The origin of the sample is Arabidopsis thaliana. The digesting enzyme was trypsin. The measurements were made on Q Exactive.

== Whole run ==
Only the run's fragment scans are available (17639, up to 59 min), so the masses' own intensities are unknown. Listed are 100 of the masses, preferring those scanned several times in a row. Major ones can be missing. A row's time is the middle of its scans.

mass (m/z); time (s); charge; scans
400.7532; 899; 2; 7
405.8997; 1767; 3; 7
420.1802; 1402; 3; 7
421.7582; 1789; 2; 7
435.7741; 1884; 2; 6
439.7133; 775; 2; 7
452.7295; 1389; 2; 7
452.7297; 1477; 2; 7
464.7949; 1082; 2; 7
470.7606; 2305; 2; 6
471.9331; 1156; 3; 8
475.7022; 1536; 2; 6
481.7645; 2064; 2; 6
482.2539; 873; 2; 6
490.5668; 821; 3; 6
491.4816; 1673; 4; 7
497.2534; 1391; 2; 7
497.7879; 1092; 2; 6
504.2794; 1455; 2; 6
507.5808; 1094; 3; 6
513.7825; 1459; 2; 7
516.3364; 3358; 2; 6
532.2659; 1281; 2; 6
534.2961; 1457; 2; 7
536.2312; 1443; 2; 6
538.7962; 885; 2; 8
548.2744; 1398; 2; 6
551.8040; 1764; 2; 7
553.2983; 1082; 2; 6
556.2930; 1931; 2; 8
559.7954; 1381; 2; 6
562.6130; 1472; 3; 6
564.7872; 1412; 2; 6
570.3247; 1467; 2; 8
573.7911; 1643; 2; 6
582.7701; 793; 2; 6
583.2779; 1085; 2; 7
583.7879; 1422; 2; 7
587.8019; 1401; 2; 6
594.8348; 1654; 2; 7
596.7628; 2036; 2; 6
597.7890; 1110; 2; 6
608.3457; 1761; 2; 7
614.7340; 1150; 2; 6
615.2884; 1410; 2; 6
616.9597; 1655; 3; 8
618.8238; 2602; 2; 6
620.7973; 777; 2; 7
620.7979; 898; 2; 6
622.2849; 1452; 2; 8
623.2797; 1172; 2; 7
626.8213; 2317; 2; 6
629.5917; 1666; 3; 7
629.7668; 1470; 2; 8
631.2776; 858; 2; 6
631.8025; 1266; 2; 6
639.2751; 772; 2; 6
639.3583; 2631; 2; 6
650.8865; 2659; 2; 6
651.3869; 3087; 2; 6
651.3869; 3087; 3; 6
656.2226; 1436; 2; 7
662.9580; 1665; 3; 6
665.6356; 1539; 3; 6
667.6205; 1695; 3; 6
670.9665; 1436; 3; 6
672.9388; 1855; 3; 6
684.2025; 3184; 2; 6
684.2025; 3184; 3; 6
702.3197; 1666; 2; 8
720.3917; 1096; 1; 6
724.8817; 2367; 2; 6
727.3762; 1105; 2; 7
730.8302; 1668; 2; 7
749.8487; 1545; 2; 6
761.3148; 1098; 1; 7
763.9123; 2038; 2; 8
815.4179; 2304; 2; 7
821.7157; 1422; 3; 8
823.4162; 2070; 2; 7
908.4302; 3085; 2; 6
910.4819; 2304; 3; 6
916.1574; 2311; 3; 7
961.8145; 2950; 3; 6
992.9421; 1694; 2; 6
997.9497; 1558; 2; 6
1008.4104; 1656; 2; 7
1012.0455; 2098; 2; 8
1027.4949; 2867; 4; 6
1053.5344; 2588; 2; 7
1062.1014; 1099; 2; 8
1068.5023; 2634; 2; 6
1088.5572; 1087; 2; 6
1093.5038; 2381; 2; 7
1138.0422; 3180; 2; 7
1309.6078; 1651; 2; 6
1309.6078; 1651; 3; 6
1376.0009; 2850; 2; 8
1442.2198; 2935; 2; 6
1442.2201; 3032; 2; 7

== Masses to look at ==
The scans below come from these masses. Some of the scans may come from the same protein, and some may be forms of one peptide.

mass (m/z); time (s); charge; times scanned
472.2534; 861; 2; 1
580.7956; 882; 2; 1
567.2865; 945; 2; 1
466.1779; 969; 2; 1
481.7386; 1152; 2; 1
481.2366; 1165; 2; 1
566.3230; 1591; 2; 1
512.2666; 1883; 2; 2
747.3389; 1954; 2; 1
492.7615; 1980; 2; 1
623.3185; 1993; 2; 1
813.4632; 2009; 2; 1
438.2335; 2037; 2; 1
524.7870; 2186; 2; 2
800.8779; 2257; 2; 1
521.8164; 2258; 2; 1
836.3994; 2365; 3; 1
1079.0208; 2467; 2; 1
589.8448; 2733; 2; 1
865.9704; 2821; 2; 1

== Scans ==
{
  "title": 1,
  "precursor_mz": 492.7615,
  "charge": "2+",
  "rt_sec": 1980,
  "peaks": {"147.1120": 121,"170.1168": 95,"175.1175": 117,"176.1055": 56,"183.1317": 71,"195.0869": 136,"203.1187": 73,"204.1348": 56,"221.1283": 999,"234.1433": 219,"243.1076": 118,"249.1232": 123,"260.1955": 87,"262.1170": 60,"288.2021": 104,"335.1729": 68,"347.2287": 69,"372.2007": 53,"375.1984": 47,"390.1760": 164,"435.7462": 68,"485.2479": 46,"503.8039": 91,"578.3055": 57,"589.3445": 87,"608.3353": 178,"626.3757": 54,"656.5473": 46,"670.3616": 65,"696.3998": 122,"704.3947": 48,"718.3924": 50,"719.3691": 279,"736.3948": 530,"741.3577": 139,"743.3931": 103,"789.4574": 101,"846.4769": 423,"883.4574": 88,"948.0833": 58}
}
Call: TFQNFISK, probability 99%
Source protein: Outer envelope protein 61 (OEP61, B7ZWR6)
Ion assignments: 147.1120: y1, 221.1283: a2, 234.1433: y2, 243.1076: int(QN), 249.1232: b2, 262.1170: int(NF), 347.2287: y3, 375.1984: int(NFI), 390.1760: int(FQN), 608.3353: y5, 718.3924: y6-H2O, 719.3691: y6-NH3, 736.3948: y6, 883.4574: y7

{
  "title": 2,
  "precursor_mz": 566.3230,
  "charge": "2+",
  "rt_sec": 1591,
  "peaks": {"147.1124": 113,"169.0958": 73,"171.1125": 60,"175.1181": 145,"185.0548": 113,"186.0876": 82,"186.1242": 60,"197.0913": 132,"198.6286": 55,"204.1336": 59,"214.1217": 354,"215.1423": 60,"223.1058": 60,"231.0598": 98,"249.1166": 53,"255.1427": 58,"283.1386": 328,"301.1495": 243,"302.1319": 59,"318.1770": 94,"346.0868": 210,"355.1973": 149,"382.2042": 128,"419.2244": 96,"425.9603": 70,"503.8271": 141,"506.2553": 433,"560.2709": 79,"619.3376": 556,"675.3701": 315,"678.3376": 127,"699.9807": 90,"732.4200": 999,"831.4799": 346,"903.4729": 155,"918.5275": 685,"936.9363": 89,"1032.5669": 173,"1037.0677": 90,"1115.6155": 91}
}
Call: VNSVIISTGNK, probability 98%
Source protein: CBS domain-containing protein CBSCBSPB3 (CBSCBSPB3, Q9LF97)
Ion assignments: 147.1124: y1, 186.1242: a2, 197.0913: b2-NH3, 214.1217: b2, 283.1386: b3-H2O, 301.1495: b3, 318.1770: y3, 382.2042: b4-H2O, 419.2244: y4, 506.2553: y5, 619.3376: y6, 732.4200: y7, 831.4799: y8, 918.5275: y9, 1032.5669: y10

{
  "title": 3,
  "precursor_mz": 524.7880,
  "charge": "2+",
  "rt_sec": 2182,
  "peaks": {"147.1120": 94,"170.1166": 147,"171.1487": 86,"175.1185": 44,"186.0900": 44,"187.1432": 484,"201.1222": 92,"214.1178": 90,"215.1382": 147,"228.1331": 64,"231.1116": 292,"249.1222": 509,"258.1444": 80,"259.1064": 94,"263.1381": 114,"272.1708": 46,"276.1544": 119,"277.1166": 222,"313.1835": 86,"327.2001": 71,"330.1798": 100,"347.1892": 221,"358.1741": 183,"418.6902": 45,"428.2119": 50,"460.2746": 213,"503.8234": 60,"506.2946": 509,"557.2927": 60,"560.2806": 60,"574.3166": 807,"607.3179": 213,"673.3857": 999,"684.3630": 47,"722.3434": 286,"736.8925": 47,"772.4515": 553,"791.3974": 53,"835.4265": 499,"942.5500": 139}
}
Call: EFVVNLAEK, probability 99%
Source protein: Protein argonaute 5 (AGO5, Q9SJK3)
Ion assignments: 147.1120: y1, 214.1178: int(VN), 228.1331: int(NL), 249.1222: a2, 258.1444: y2-H2O, 259.1064: b2-H2O, 276.1544: y2, 277.1166: b2, 313.1835: int(VVN), 327.2001: int(VNL), 347.1892: y3, 358.1741: b3-H2O, 428.2119: int(NLAE), 460.2746: y4, 557.2927: y5-NH3, 574.3166: y5, 673.3857: y6, 684.3630: b6-H2O, 772.4515: y7

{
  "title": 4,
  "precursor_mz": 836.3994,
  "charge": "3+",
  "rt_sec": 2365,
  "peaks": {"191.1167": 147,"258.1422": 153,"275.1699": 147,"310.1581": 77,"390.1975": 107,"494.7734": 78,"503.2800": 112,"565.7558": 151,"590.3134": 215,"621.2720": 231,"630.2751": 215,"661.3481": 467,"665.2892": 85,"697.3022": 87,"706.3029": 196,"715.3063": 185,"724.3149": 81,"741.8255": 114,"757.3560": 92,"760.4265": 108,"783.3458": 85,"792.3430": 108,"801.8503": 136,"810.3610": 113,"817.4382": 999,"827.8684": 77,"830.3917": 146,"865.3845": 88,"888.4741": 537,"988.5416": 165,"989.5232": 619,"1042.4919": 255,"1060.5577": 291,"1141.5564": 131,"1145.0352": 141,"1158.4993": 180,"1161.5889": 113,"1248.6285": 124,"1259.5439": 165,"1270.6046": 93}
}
Call: no peptide assigned

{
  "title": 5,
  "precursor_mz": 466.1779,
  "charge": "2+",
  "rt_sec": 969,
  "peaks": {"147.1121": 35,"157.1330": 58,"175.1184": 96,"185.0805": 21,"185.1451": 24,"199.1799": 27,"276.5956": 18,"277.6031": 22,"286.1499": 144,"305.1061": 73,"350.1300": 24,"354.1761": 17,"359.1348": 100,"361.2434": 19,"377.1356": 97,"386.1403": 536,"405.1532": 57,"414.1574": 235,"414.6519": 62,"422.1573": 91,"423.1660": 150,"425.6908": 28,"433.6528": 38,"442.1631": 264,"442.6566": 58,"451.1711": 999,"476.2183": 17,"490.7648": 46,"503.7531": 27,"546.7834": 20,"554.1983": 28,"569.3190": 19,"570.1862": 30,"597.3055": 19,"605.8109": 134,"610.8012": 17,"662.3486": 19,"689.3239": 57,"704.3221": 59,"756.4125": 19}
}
Call: not identified

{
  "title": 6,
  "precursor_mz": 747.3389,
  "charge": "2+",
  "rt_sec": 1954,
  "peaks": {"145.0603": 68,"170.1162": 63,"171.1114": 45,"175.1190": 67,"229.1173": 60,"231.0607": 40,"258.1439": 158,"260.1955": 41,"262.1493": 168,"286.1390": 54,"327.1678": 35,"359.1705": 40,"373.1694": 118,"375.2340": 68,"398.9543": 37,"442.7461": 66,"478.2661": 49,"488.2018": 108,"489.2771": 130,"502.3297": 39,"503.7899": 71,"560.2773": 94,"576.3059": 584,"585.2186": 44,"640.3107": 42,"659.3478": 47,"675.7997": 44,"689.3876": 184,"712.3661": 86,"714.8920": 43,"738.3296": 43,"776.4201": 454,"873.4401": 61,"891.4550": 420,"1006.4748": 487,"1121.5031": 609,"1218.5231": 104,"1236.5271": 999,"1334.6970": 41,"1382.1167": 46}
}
Call: SGLDDDDSLSNLSR, probability 99%
Source protein: hypothetical protein (AT9943_LOCUS2790, A0A7G2DXT7)
Ion assignments: 145.0603: b2, 171.1114: int(GL), 175.1190: y1, 229.1173: int(LD), 231.0607: int(DD), 258.1439: b3, 262.1493: y2, 286.1390: int(GLD), 373.1694: b4, 375.2340: y3, 488.2018: b5, 489.2771: y4, 576.3059: y5, 585.2186: b6-H2O, 689.3876: y6, 738.3296: parent-H2O^2+, 776.4201: y7, 873.4401: y8-H2O, 891.4550: y8, 1006.4748: y9, 1121.5031: y10, 1218.5231: y11-H2O, 1236.5271: y11

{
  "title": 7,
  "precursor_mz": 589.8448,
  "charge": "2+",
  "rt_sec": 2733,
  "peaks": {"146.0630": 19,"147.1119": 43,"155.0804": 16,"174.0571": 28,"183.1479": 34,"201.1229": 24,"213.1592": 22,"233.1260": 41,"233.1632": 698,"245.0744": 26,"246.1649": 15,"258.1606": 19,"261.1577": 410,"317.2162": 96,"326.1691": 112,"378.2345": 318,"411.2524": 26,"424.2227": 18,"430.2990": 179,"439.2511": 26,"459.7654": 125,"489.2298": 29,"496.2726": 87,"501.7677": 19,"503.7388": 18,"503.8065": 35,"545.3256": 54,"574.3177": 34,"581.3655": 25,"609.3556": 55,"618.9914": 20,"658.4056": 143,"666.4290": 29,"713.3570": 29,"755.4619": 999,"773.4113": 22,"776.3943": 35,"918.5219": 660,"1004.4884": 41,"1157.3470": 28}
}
Call: FLYPLDIGIK, probability 99%
Source protein: Formate--tetrahydrofolate ligase (THFS, Q9SPK5)
Ion assignments: 147.1119: y1, 233.1632: a2, 261.1577: b2, 317.2162: y3, 326.1691: int(PLD), 378.2345: y7^2+, 424.2227: b3, 430.2990: y4, 439.2511: int(PLDI), 459.7654: y8^2+, 489.2298: int(YPLD), 496.2726: int(PLDIG), 545.3256: y5, 609.3556: int(PLDIGI), 658.4056: y6, 755.4619: y7, 918.5219: y8

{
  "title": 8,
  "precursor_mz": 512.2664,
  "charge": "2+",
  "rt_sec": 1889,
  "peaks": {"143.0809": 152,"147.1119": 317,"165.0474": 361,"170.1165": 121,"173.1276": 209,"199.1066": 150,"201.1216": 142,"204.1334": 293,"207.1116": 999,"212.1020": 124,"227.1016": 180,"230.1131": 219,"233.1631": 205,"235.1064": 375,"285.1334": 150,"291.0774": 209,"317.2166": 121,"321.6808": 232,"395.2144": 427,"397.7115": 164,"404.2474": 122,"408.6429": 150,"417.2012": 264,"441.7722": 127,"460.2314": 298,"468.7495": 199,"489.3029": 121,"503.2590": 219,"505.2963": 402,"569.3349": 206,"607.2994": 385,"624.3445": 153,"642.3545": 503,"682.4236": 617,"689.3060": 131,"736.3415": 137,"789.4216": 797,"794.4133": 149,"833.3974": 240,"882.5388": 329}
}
Call: SFFHTSLGK, probability 99%
Source protein: Protein argonaute 5 (AGO5, Q9SJK3)
Ion assignments: 147.1119: y1, 173.1276: int(SL-CO), 201.1216: int(SL), 204.1334: y2, 207.1116: a2, 235.1064: b2, 285.1334: int(FH), 317.2166: y3, 321.6808: y6^2+, 395.2144: y7^2+, 404.2474: y4, 460.2314: y8-NH3^2+, 468.7495: y8^2+, 503.2590: parent-H2O^2+, 505.2963: y5, 624.3445: y6-H2O, 642.3545: y6, 689.3060: b6-H2O, 789.4216: y7

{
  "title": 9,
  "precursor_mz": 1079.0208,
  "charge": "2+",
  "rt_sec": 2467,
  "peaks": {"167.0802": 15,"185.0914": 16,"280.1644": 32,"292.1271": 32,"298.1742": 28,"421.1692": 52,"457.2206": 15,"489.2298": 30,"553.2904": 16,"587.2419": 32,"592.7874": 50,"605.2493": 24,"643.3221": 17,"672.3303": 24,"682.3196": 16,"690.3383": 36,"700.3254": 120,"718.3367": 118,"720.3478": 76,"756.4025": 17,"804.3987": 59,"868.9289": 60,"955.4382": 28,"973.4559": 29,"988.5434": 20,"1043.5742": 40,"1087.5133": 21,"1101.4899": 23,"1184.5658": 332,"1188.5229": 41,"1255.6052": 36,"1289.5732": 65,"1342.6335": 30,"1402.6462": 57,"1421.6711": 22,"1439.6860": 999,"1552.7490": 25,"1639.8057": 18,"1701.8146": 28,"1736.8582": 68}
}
Call: SGFEPSIPSAPPADLQEQMR, probability 99%
Source protein: Outer envelope protein 61 (OEP61, B7ZWR6)
Ion assignments: 167.0802: int(PS-H2O), 185.0914: int(PS), 280.1644: int(PSI-H2O), 292.1271: b3, 298.1742: int(PSI), 421.1692: b4, 553.2904: int(PSIPSA), 587.2419: b6-H2O, 592.7874: y10^2+, 605.2493: b6, 690.3383: a7, 700.3254: b7-H2O, 718.3367: b7, 720.3478: y13^2+, 804.3987: y6, 868.9289: y16^2+, 955.4382: b10-H2O, 973.4559: b10, 1087.5133: y9, 1184.5658: y10, 1255.6052: y11, 1342.6335: y12, 1421.6711: y13-H2O, 1439.6860: y13, 1639.8057: y15, 1736.8582: y16

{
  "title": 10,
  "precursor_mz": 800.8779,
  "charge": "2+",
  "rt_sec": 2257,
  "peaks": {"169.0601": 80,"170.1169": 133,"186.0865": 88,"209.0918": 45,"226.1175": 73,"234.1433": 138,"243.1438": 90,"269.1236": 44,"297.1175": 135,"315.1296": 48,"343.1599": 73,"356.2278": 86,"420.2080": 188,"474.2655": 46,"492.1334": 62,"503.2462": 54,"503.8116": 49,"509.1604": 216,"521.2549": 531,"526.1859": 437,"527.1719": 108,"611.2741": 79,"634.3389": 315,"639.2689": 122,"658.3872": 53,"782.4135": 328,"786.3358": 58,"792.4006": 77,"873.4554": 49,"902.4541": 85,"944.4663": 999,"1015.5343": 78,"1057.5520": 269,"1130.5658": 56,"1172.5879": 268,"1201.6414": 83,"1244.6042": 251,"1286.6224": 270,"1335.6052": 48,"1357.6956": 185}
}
Call: EGQNDIFYITGESK, probability 99%
Source protein: Heat shock protein 90-2 (HSP90-2, P55737) (or a close relative)
Ion assignments: 169.0601: b2-H2O, 186.0865: int(GQ), 234.1433: y2, 297.1175: b3-H2O, 315.1296: b3, 343.1599: int(NDI), 420.2080: y4, 503.2462: y5-H2O, 521.2549: y5, 526.1859: b5-H2O, 527.1719: b5-NH3, 634.3389: y6, 639.2689: b6-H2O, 786.3358: b7-H2O, 944.4663: y8, 1057.5520: y9, 1172.5879: y10, 1286.6224: y11
Likely also present: NKLNDLEDALQQAK (2+), giving 243.1438: b2, 356.2278: b3, 474.2655: y4, 658.3872: y6, 902.4541: y8, 1015.5343: y9, 1130.5658: y10, 1244.6042: y11, 1357.6956: y12

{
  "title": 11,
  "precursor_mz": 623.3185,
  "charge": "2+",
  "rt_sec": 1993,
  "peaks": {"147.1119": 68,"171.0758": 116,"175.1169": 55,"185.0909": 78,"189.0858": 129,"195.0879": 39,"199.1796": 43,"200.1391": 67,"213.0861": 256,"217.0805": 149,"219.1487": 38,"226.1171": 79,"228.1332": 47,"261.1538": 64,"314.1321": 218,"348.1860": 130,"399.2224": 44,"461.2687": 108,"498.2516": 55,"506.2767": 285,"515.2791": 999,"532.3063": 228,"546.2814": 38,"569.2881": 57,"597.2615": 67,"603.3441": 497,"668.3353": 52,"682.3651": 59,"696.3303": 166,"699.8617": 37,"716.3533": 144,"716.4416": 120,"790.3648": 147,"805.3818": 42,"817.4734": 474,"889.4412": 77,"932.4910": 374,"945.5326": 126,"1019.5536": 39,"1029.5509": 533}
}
Call: TDPDTLAALSGGK, probability 99%
Source protein: Outer envelope protein 61 (OEP61, B7ZWR6)
Ion assignments: 147.1119: y1, 185.0909: int(DP-CO), 189.0858: a2, 213.0861: int(DP), 217.0805: b2, 261.1538: y3, 314.1321: b3, 348.1860: y4, 461.2687: y5, 498.2516: int(PDTLA), 506.2767: y11-H2O^2+, 515.2791: y11^2+, 532.3063: y6, 569.2881: int(PDTLAA), 603.3441: y7, 817.4734: y9, 932.4910: y10, 1029.5509: y11

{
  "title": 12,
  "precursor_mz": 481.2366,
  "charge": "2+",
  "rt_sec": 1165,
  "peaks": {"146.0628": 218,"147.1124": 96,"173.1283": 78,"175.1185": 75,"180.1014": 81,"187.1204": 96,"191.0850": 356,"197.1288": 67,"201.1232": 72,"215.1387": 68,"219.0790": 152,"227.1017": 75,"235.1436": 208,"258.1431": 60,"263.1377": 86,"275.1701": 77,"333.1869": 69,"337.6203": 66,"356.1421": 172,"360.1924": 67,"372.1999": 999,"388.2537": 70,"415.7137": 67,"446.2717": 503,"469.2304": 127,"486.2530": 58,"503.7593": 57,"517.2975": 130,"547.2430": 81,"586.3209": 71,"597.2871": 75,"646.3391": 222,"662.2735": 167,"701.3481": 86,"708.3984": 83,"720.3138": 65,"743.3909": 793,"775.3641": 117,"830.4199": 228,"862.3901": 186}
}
Call: MSPEEIQK, probability 99%
Source protein: Outer envelope protein 61 (OEP61, B7ZWR6)
Ion assignments: 147.1124: y1, 191.0850: a2, 219.0790: b2, 227.1017: int(PE), 258.1431: y2-NH3, 275.1701: y2, 356.1421: int(PEE), 372.1999: y6^2+, 388.2537: y3, 415.7137: y7^2+, 469.2304: int(PEEI), 517.2975: y4, 597.2871: int(PEEIQ), 646.3391: y5, 743.3909: y6, 830.4199: y7

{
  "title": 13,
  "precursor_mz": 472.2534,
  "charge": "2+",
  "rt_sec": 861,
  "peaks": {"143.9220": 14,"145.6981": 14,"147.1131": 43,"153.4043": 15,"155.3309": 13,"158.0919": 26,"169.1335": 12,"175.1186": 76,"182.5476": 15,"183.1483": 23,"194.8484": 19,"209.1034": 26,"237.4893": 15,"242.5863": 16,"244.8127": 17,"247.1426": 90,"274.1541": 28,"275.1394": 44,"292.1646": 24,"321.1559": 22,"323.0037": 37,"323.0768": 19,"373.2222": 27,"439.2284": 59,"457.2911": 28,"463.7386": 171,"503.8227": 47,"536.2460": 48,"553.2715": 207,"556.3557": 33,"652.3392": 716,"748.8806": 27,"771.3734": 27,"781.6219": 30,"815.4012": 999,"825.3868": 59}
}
Call: KYVNTYR, probability 99%
Source protein: Small ribosomal subunit protein eS6y (RPS6B, P51430)
Ion assignments: 158.0919: y1-NH3, 175.1186: y1, 274.1541: b2-H2O, 275.1394: b2-NH3, 292.1646: b2, 321.1559: y2-NH3, 373.2222: b3-H2O, 439.2284: y3, 463.7386: parent-NH3^2+, 536.2460: y4-NH3, 553.2715: y4, 652.3392: y5, 815.4012: y6

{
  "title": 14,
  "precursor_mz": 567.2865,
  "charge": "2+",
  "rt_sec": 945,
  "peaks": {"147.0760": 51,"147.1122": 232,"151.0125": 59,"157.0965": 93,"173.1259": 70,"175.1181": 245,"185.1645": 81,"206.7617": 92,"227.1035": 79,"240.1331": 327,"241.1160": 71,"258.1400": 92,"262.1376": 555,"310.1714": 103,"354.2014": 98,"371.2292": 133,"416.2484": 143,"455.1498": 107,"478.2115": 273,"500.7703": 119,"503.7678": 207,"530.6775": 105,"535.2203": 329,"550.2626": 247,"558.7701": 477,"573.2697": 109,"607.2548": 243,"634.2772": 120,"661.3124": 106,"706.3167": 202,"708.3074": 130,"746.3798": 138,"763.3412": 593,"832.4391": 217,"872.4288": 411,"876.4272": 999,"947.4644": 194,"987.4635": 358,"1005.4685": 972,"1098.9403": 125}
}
Call: KELGVETDDK, probability 99%
Source protein: Lon protease homolog 1, mitochondrial (LON1, P93655)
Ion assignments: 147.1122: y1, 157.0965: int(GV), 240.1331: b2-H2O, 241.1160: b2-NH3, 258.1400: b2, 262.1376: y2, 354.2014: b3-NH3, 371.2292: b3, 478.2115: y4, 558.7701: parent-NH3^2+, 607.2548: y5, 706.3167: y6, 763.3412: y7, 872.4288: b8, 876.4272: y8, 987.4635: b9, 1005.4685: y9

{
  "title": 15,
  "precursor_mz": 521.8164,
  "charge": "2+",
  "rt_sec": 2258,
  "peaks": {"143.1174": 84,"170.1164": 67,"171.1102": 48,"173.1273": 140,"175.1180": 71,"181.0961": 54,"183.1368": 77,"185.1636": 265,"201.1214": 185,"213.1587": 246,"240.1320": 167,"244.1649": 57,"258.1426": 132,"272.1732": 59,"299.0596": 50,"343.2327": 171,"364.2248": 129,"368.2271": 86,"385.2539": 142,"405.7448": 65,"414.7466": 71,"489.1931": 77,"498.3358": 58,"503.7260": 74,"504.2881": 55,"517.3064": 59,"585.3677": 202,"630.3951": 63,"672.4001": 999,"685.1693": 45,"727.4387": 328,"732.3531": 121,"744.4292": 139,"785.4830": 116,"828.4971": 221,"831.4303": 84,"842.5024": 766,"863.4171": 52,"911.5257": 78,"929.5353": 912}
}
Call: ISGISSLPIR, probability 99%
Source protein: Protein argonaute 5 (AGO5, Q9SJK3)
Ion assignments: 143.1174: int(GI-CO), 171.1102: int(GI), 173.1273: a2, 175.1180: y1, 201.1214: b2, 240.1320: b3-H2O, 258.1426: b3, 368.2271: y3-NH3, 385.2539: y3, 498.3358: y4, 585.3677: y5, 672.4001: y6, 785.4830: y7, 842.5024: y8, 911.5257: y9-H2O, 929.5353: y9

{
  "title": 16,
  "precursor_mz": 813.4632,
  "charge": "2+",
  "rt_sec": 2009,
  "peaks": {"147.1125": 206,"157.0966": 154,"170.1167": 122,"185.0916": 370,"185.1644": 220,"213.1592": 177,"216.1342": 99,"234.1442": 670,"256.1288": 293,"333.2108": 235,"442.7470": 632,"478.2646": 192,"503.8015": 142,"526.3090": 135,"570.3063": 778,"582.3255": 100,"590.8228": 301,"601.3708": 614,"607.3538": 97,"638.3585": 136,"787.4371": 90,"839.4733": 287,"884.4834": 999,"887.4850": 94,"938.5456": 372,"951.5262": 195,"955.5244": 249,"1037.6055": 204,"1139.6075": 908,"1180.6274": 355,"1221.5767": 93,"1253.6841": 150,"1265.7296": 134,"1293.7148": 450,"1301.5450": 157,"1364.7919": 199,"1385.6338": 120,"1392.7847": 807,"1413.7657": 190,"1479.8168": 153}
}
Call: VIAEGLRPDQTLVSK, probability 99%
Source protein: CBS domain-containing protein CBSCBSPB3 (CBSCBSPB3, Q9LF97)
Ion assignments: 147.1125: y1, 185.1644: a2, 213.1592: b2, 216.1342: y2-H2O, 234.1442: y2, 333.2108: y3, 590.8228: b11^2+, 607.3538: y11^2+, 638.3585: b12-H2O^2+, 887.4850: y8, 951.5262: b9, 1180.6274: b11, 1293.7148: b12, 1364.7919: a13, 1392.7847: b13, 1413.7657: y13, 1479.8168: b14

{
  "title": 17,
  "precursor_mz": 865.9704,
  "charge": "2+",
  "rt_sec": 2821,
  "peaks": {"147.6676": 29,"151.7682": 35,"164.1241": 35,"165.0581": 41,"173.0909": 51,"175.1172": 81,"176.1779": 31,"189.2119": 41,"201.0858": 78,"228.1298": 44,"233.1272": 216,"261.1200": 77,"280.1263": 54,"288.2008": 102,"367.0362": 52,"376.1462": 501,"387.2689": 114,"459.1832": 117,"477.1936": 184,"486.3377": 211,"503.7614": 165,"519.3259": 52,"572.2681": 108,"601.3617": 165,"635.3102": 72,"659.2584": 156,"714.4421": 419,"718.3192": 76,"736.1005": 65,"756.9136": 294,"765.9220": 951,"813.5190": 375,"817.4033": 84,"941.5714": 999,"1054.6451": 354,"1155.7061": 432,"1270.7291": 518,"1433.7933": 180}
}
Call: EAPYDTIQVLDVVLR, probability 99%
Source protein: Protein argonaute 5 (AGO5, Q9SJK3)
Ion assignments: 173.0909: a2, 175.1172: y1, 201.0858: b2, 233.1272: int(PY-CO), 261.1200: int(PY), 280.1263: b3-H2O, 288.2008: y2, 376.1462: int(PYD), 387.2689: y3, 477.1936: int(PYDT), 486.3377: y4, 519.3259: y9-NH3^2+, 601.3617: y5, 659.2584: b6-H2O, 714.4421: y6, 756.9136: y13-H2O^2+, 765.9220: y13^2+, 813.5190: y7, 941.5714: y8, 1054.6451: y9, 1155.7061: y10, 1270.7291: y11, 1433.7933: y12

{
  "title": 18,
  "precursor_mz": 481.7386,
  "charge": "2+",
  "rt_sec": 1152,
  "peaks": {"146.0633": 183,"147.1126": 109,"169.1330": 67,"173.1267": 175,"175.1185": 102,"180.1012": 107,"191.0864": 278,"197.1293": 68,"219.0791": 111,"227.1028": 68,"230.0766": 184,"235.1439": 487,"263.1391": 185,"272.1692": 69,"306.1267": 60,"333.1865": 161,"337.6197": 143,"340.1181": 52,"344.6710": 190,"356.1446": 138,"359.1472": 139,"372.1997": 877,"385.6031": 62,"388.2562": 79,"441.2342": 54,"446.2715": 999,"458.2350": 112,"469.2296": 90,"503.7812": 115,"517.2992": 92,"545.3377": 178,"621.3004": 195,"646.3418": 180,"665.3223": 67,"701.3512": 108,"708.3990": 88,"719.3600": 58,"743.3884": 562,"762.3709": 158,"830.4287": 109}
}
Call: MSPEEIQK as its M+1 isotope, probability 99%
Source protein: Outer envelope protein 61 (OEP61, B7ZWR6)
Ion assignments: 147.1126: y1, 191.0864: a2, 219.0791: b2, 356.1446: int(PEE), 372.1997: y6^2+, 388.2562: y3, 469.2296: int(PEEI), 517.2992: y4, 646.3418: y5, 743.3884: y6, 830.4287: y7

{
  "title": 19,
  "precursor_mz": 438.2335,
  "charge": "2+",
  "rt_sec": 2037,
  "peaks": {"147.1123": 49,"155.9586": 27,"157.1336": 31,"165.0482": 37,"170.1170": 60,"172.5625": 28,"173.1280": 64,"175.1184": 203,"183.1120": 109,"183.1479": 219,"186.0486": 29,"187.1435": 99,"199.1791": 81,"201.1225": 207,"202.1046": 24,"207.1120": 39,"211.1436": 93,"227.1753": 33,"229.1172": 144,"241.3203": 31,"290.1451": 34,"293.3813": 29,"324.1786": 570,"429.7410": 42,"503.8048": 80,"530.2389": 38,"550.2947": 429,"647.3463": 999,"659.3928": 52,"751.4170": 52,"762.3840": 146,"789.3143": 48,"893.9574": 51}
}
Call: IDPLFDR, probability 85%
Source protein: 1-aminocyclopropane-1-carboxylate oxidase homolog 3 (At1g06650, Q8H1S4)
Ion assignments: 175.1184: y1, 183.1479: int(PL-CO), 201.1225: a2, 211.1436: int(PL), 229.1172: b2, 290.1451: y2, 324.1786: y5^2+, 550.2947: y4, 647.3463: y5, 762.3840: y6

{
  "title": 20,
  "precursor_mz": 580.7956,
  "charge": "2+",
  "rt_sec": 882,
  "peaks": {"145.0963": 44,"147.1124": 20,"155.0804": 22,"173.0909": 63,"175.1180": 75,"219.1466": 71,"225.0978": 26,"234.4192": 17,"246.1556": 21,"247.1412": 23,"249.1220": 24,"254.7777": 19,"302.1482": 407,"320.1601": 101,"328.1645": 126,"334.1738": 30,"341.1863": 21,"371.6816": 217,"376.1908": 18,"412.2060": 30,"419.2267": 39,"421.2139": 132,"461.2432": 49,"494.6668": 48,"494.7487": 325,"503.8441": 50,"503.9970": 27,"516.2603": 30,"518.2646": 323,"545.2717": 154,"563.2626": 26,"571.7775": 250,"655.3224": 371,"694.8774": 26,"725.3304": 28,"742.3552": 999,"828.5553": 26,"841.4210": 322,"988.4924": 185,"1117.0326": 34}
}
Call: ATFVSHGNTAR, probability 99%
Source protein: Stearoyl-[acyl-carrier-protein] 9-desaturase 6, chloroplastic (S-ACP-DES6, Q84VY3)
Ion assignments: 145.0963: a2, 155.0804: b2-H2O, 173.0909: b2, 175.1180: y1, 219.1466: int(FV-CO), 225.0978: int(SH), 246.1556: y2, 247.1412: int(FV), 249.1220: int(TF), 302.1482: b3-H2O, 320.1601: b3, 328.1645: y6^2+, 334.1738: int(FVS), 371.6816: y7^2+, 412.2060: y8-H2O^2+, 419.2267: b4, 421.2139: y8^2+, 461.2432: y4, 494.7487: y9^2+, 518.2646: y5, 545.2717: y10^2+, 655.3224: y6, 725.3304: y7-NH3, 742.3552: y7, 841.4210: y8, 988.4924: y9

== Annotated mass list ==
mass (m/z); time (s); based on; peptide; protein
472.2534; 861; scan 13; KYVNTYR; RPS6B
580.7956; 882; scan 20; ATFVSHGNTAR; S-ACP-DES6
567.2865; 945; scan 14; KELGVETDDK; LON1
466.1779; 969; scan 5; no label; -
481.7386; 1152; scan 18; MSPEEIQK as its M+1 isotope; OEP61
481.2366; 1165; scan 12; MSPEEIQK; OEP61
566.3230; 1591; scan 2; VNSVIISTGNK; CBSCBSPB3
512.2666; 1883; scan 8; SFFHTSLGK; AGO5
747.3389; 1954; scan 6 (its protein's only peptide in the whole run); SGLDDDDSLSNLSR; hypothetical protein (A0A7G2DXT7) (rests on one peptide)
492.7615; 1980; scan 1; TFQNFISK; OEP61
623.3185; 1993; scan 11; TDPDTLAALSGGK; OEP61
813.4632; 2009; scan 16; VIAEGLRPDQTLVSK; CBSCBSPB3
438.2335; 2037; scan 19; IDPLFDR; At1g06650
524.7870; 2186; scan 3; EFVVNLAEK; AGO5
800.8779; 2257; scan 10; EGQNDIFYITGESK; HSP90-2 (or a close relative)
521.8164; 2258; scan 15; ISGISSLPIR; AGO5
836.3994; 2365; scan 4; no label; -
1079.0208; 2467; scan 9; SGFEPSIPSAPPADLQEQMR; OEP61
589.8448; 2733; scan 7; FLYPLDIGIK; THFS
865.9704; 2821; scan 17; EAPYDTIQVLDVVLR; AGO5

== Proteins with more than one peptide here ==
- Scans 1, 9, 11, 12 and 18: 4 peptides of Outer envelope protein 61 (OEP61, B7ZWR6). These scans cover residues 288-308, 327-334 and 429-448 of its 554 residues.
- Scans 2 and 16: 2 peptides of CBS domain-containing protein CBSCBSPB3 (CBSCBSPB3, Q9LF97). These scans cover residues 118-132 and 262-272 of its 556 residues.
- Scans 3, 8, 15 and 17: 4 peptides of Protein argonaute 5 (AGO5, Q9SJK3). These scans cover residues 234-242, 279-293, 306-314 and 408-417 of its 997 residues.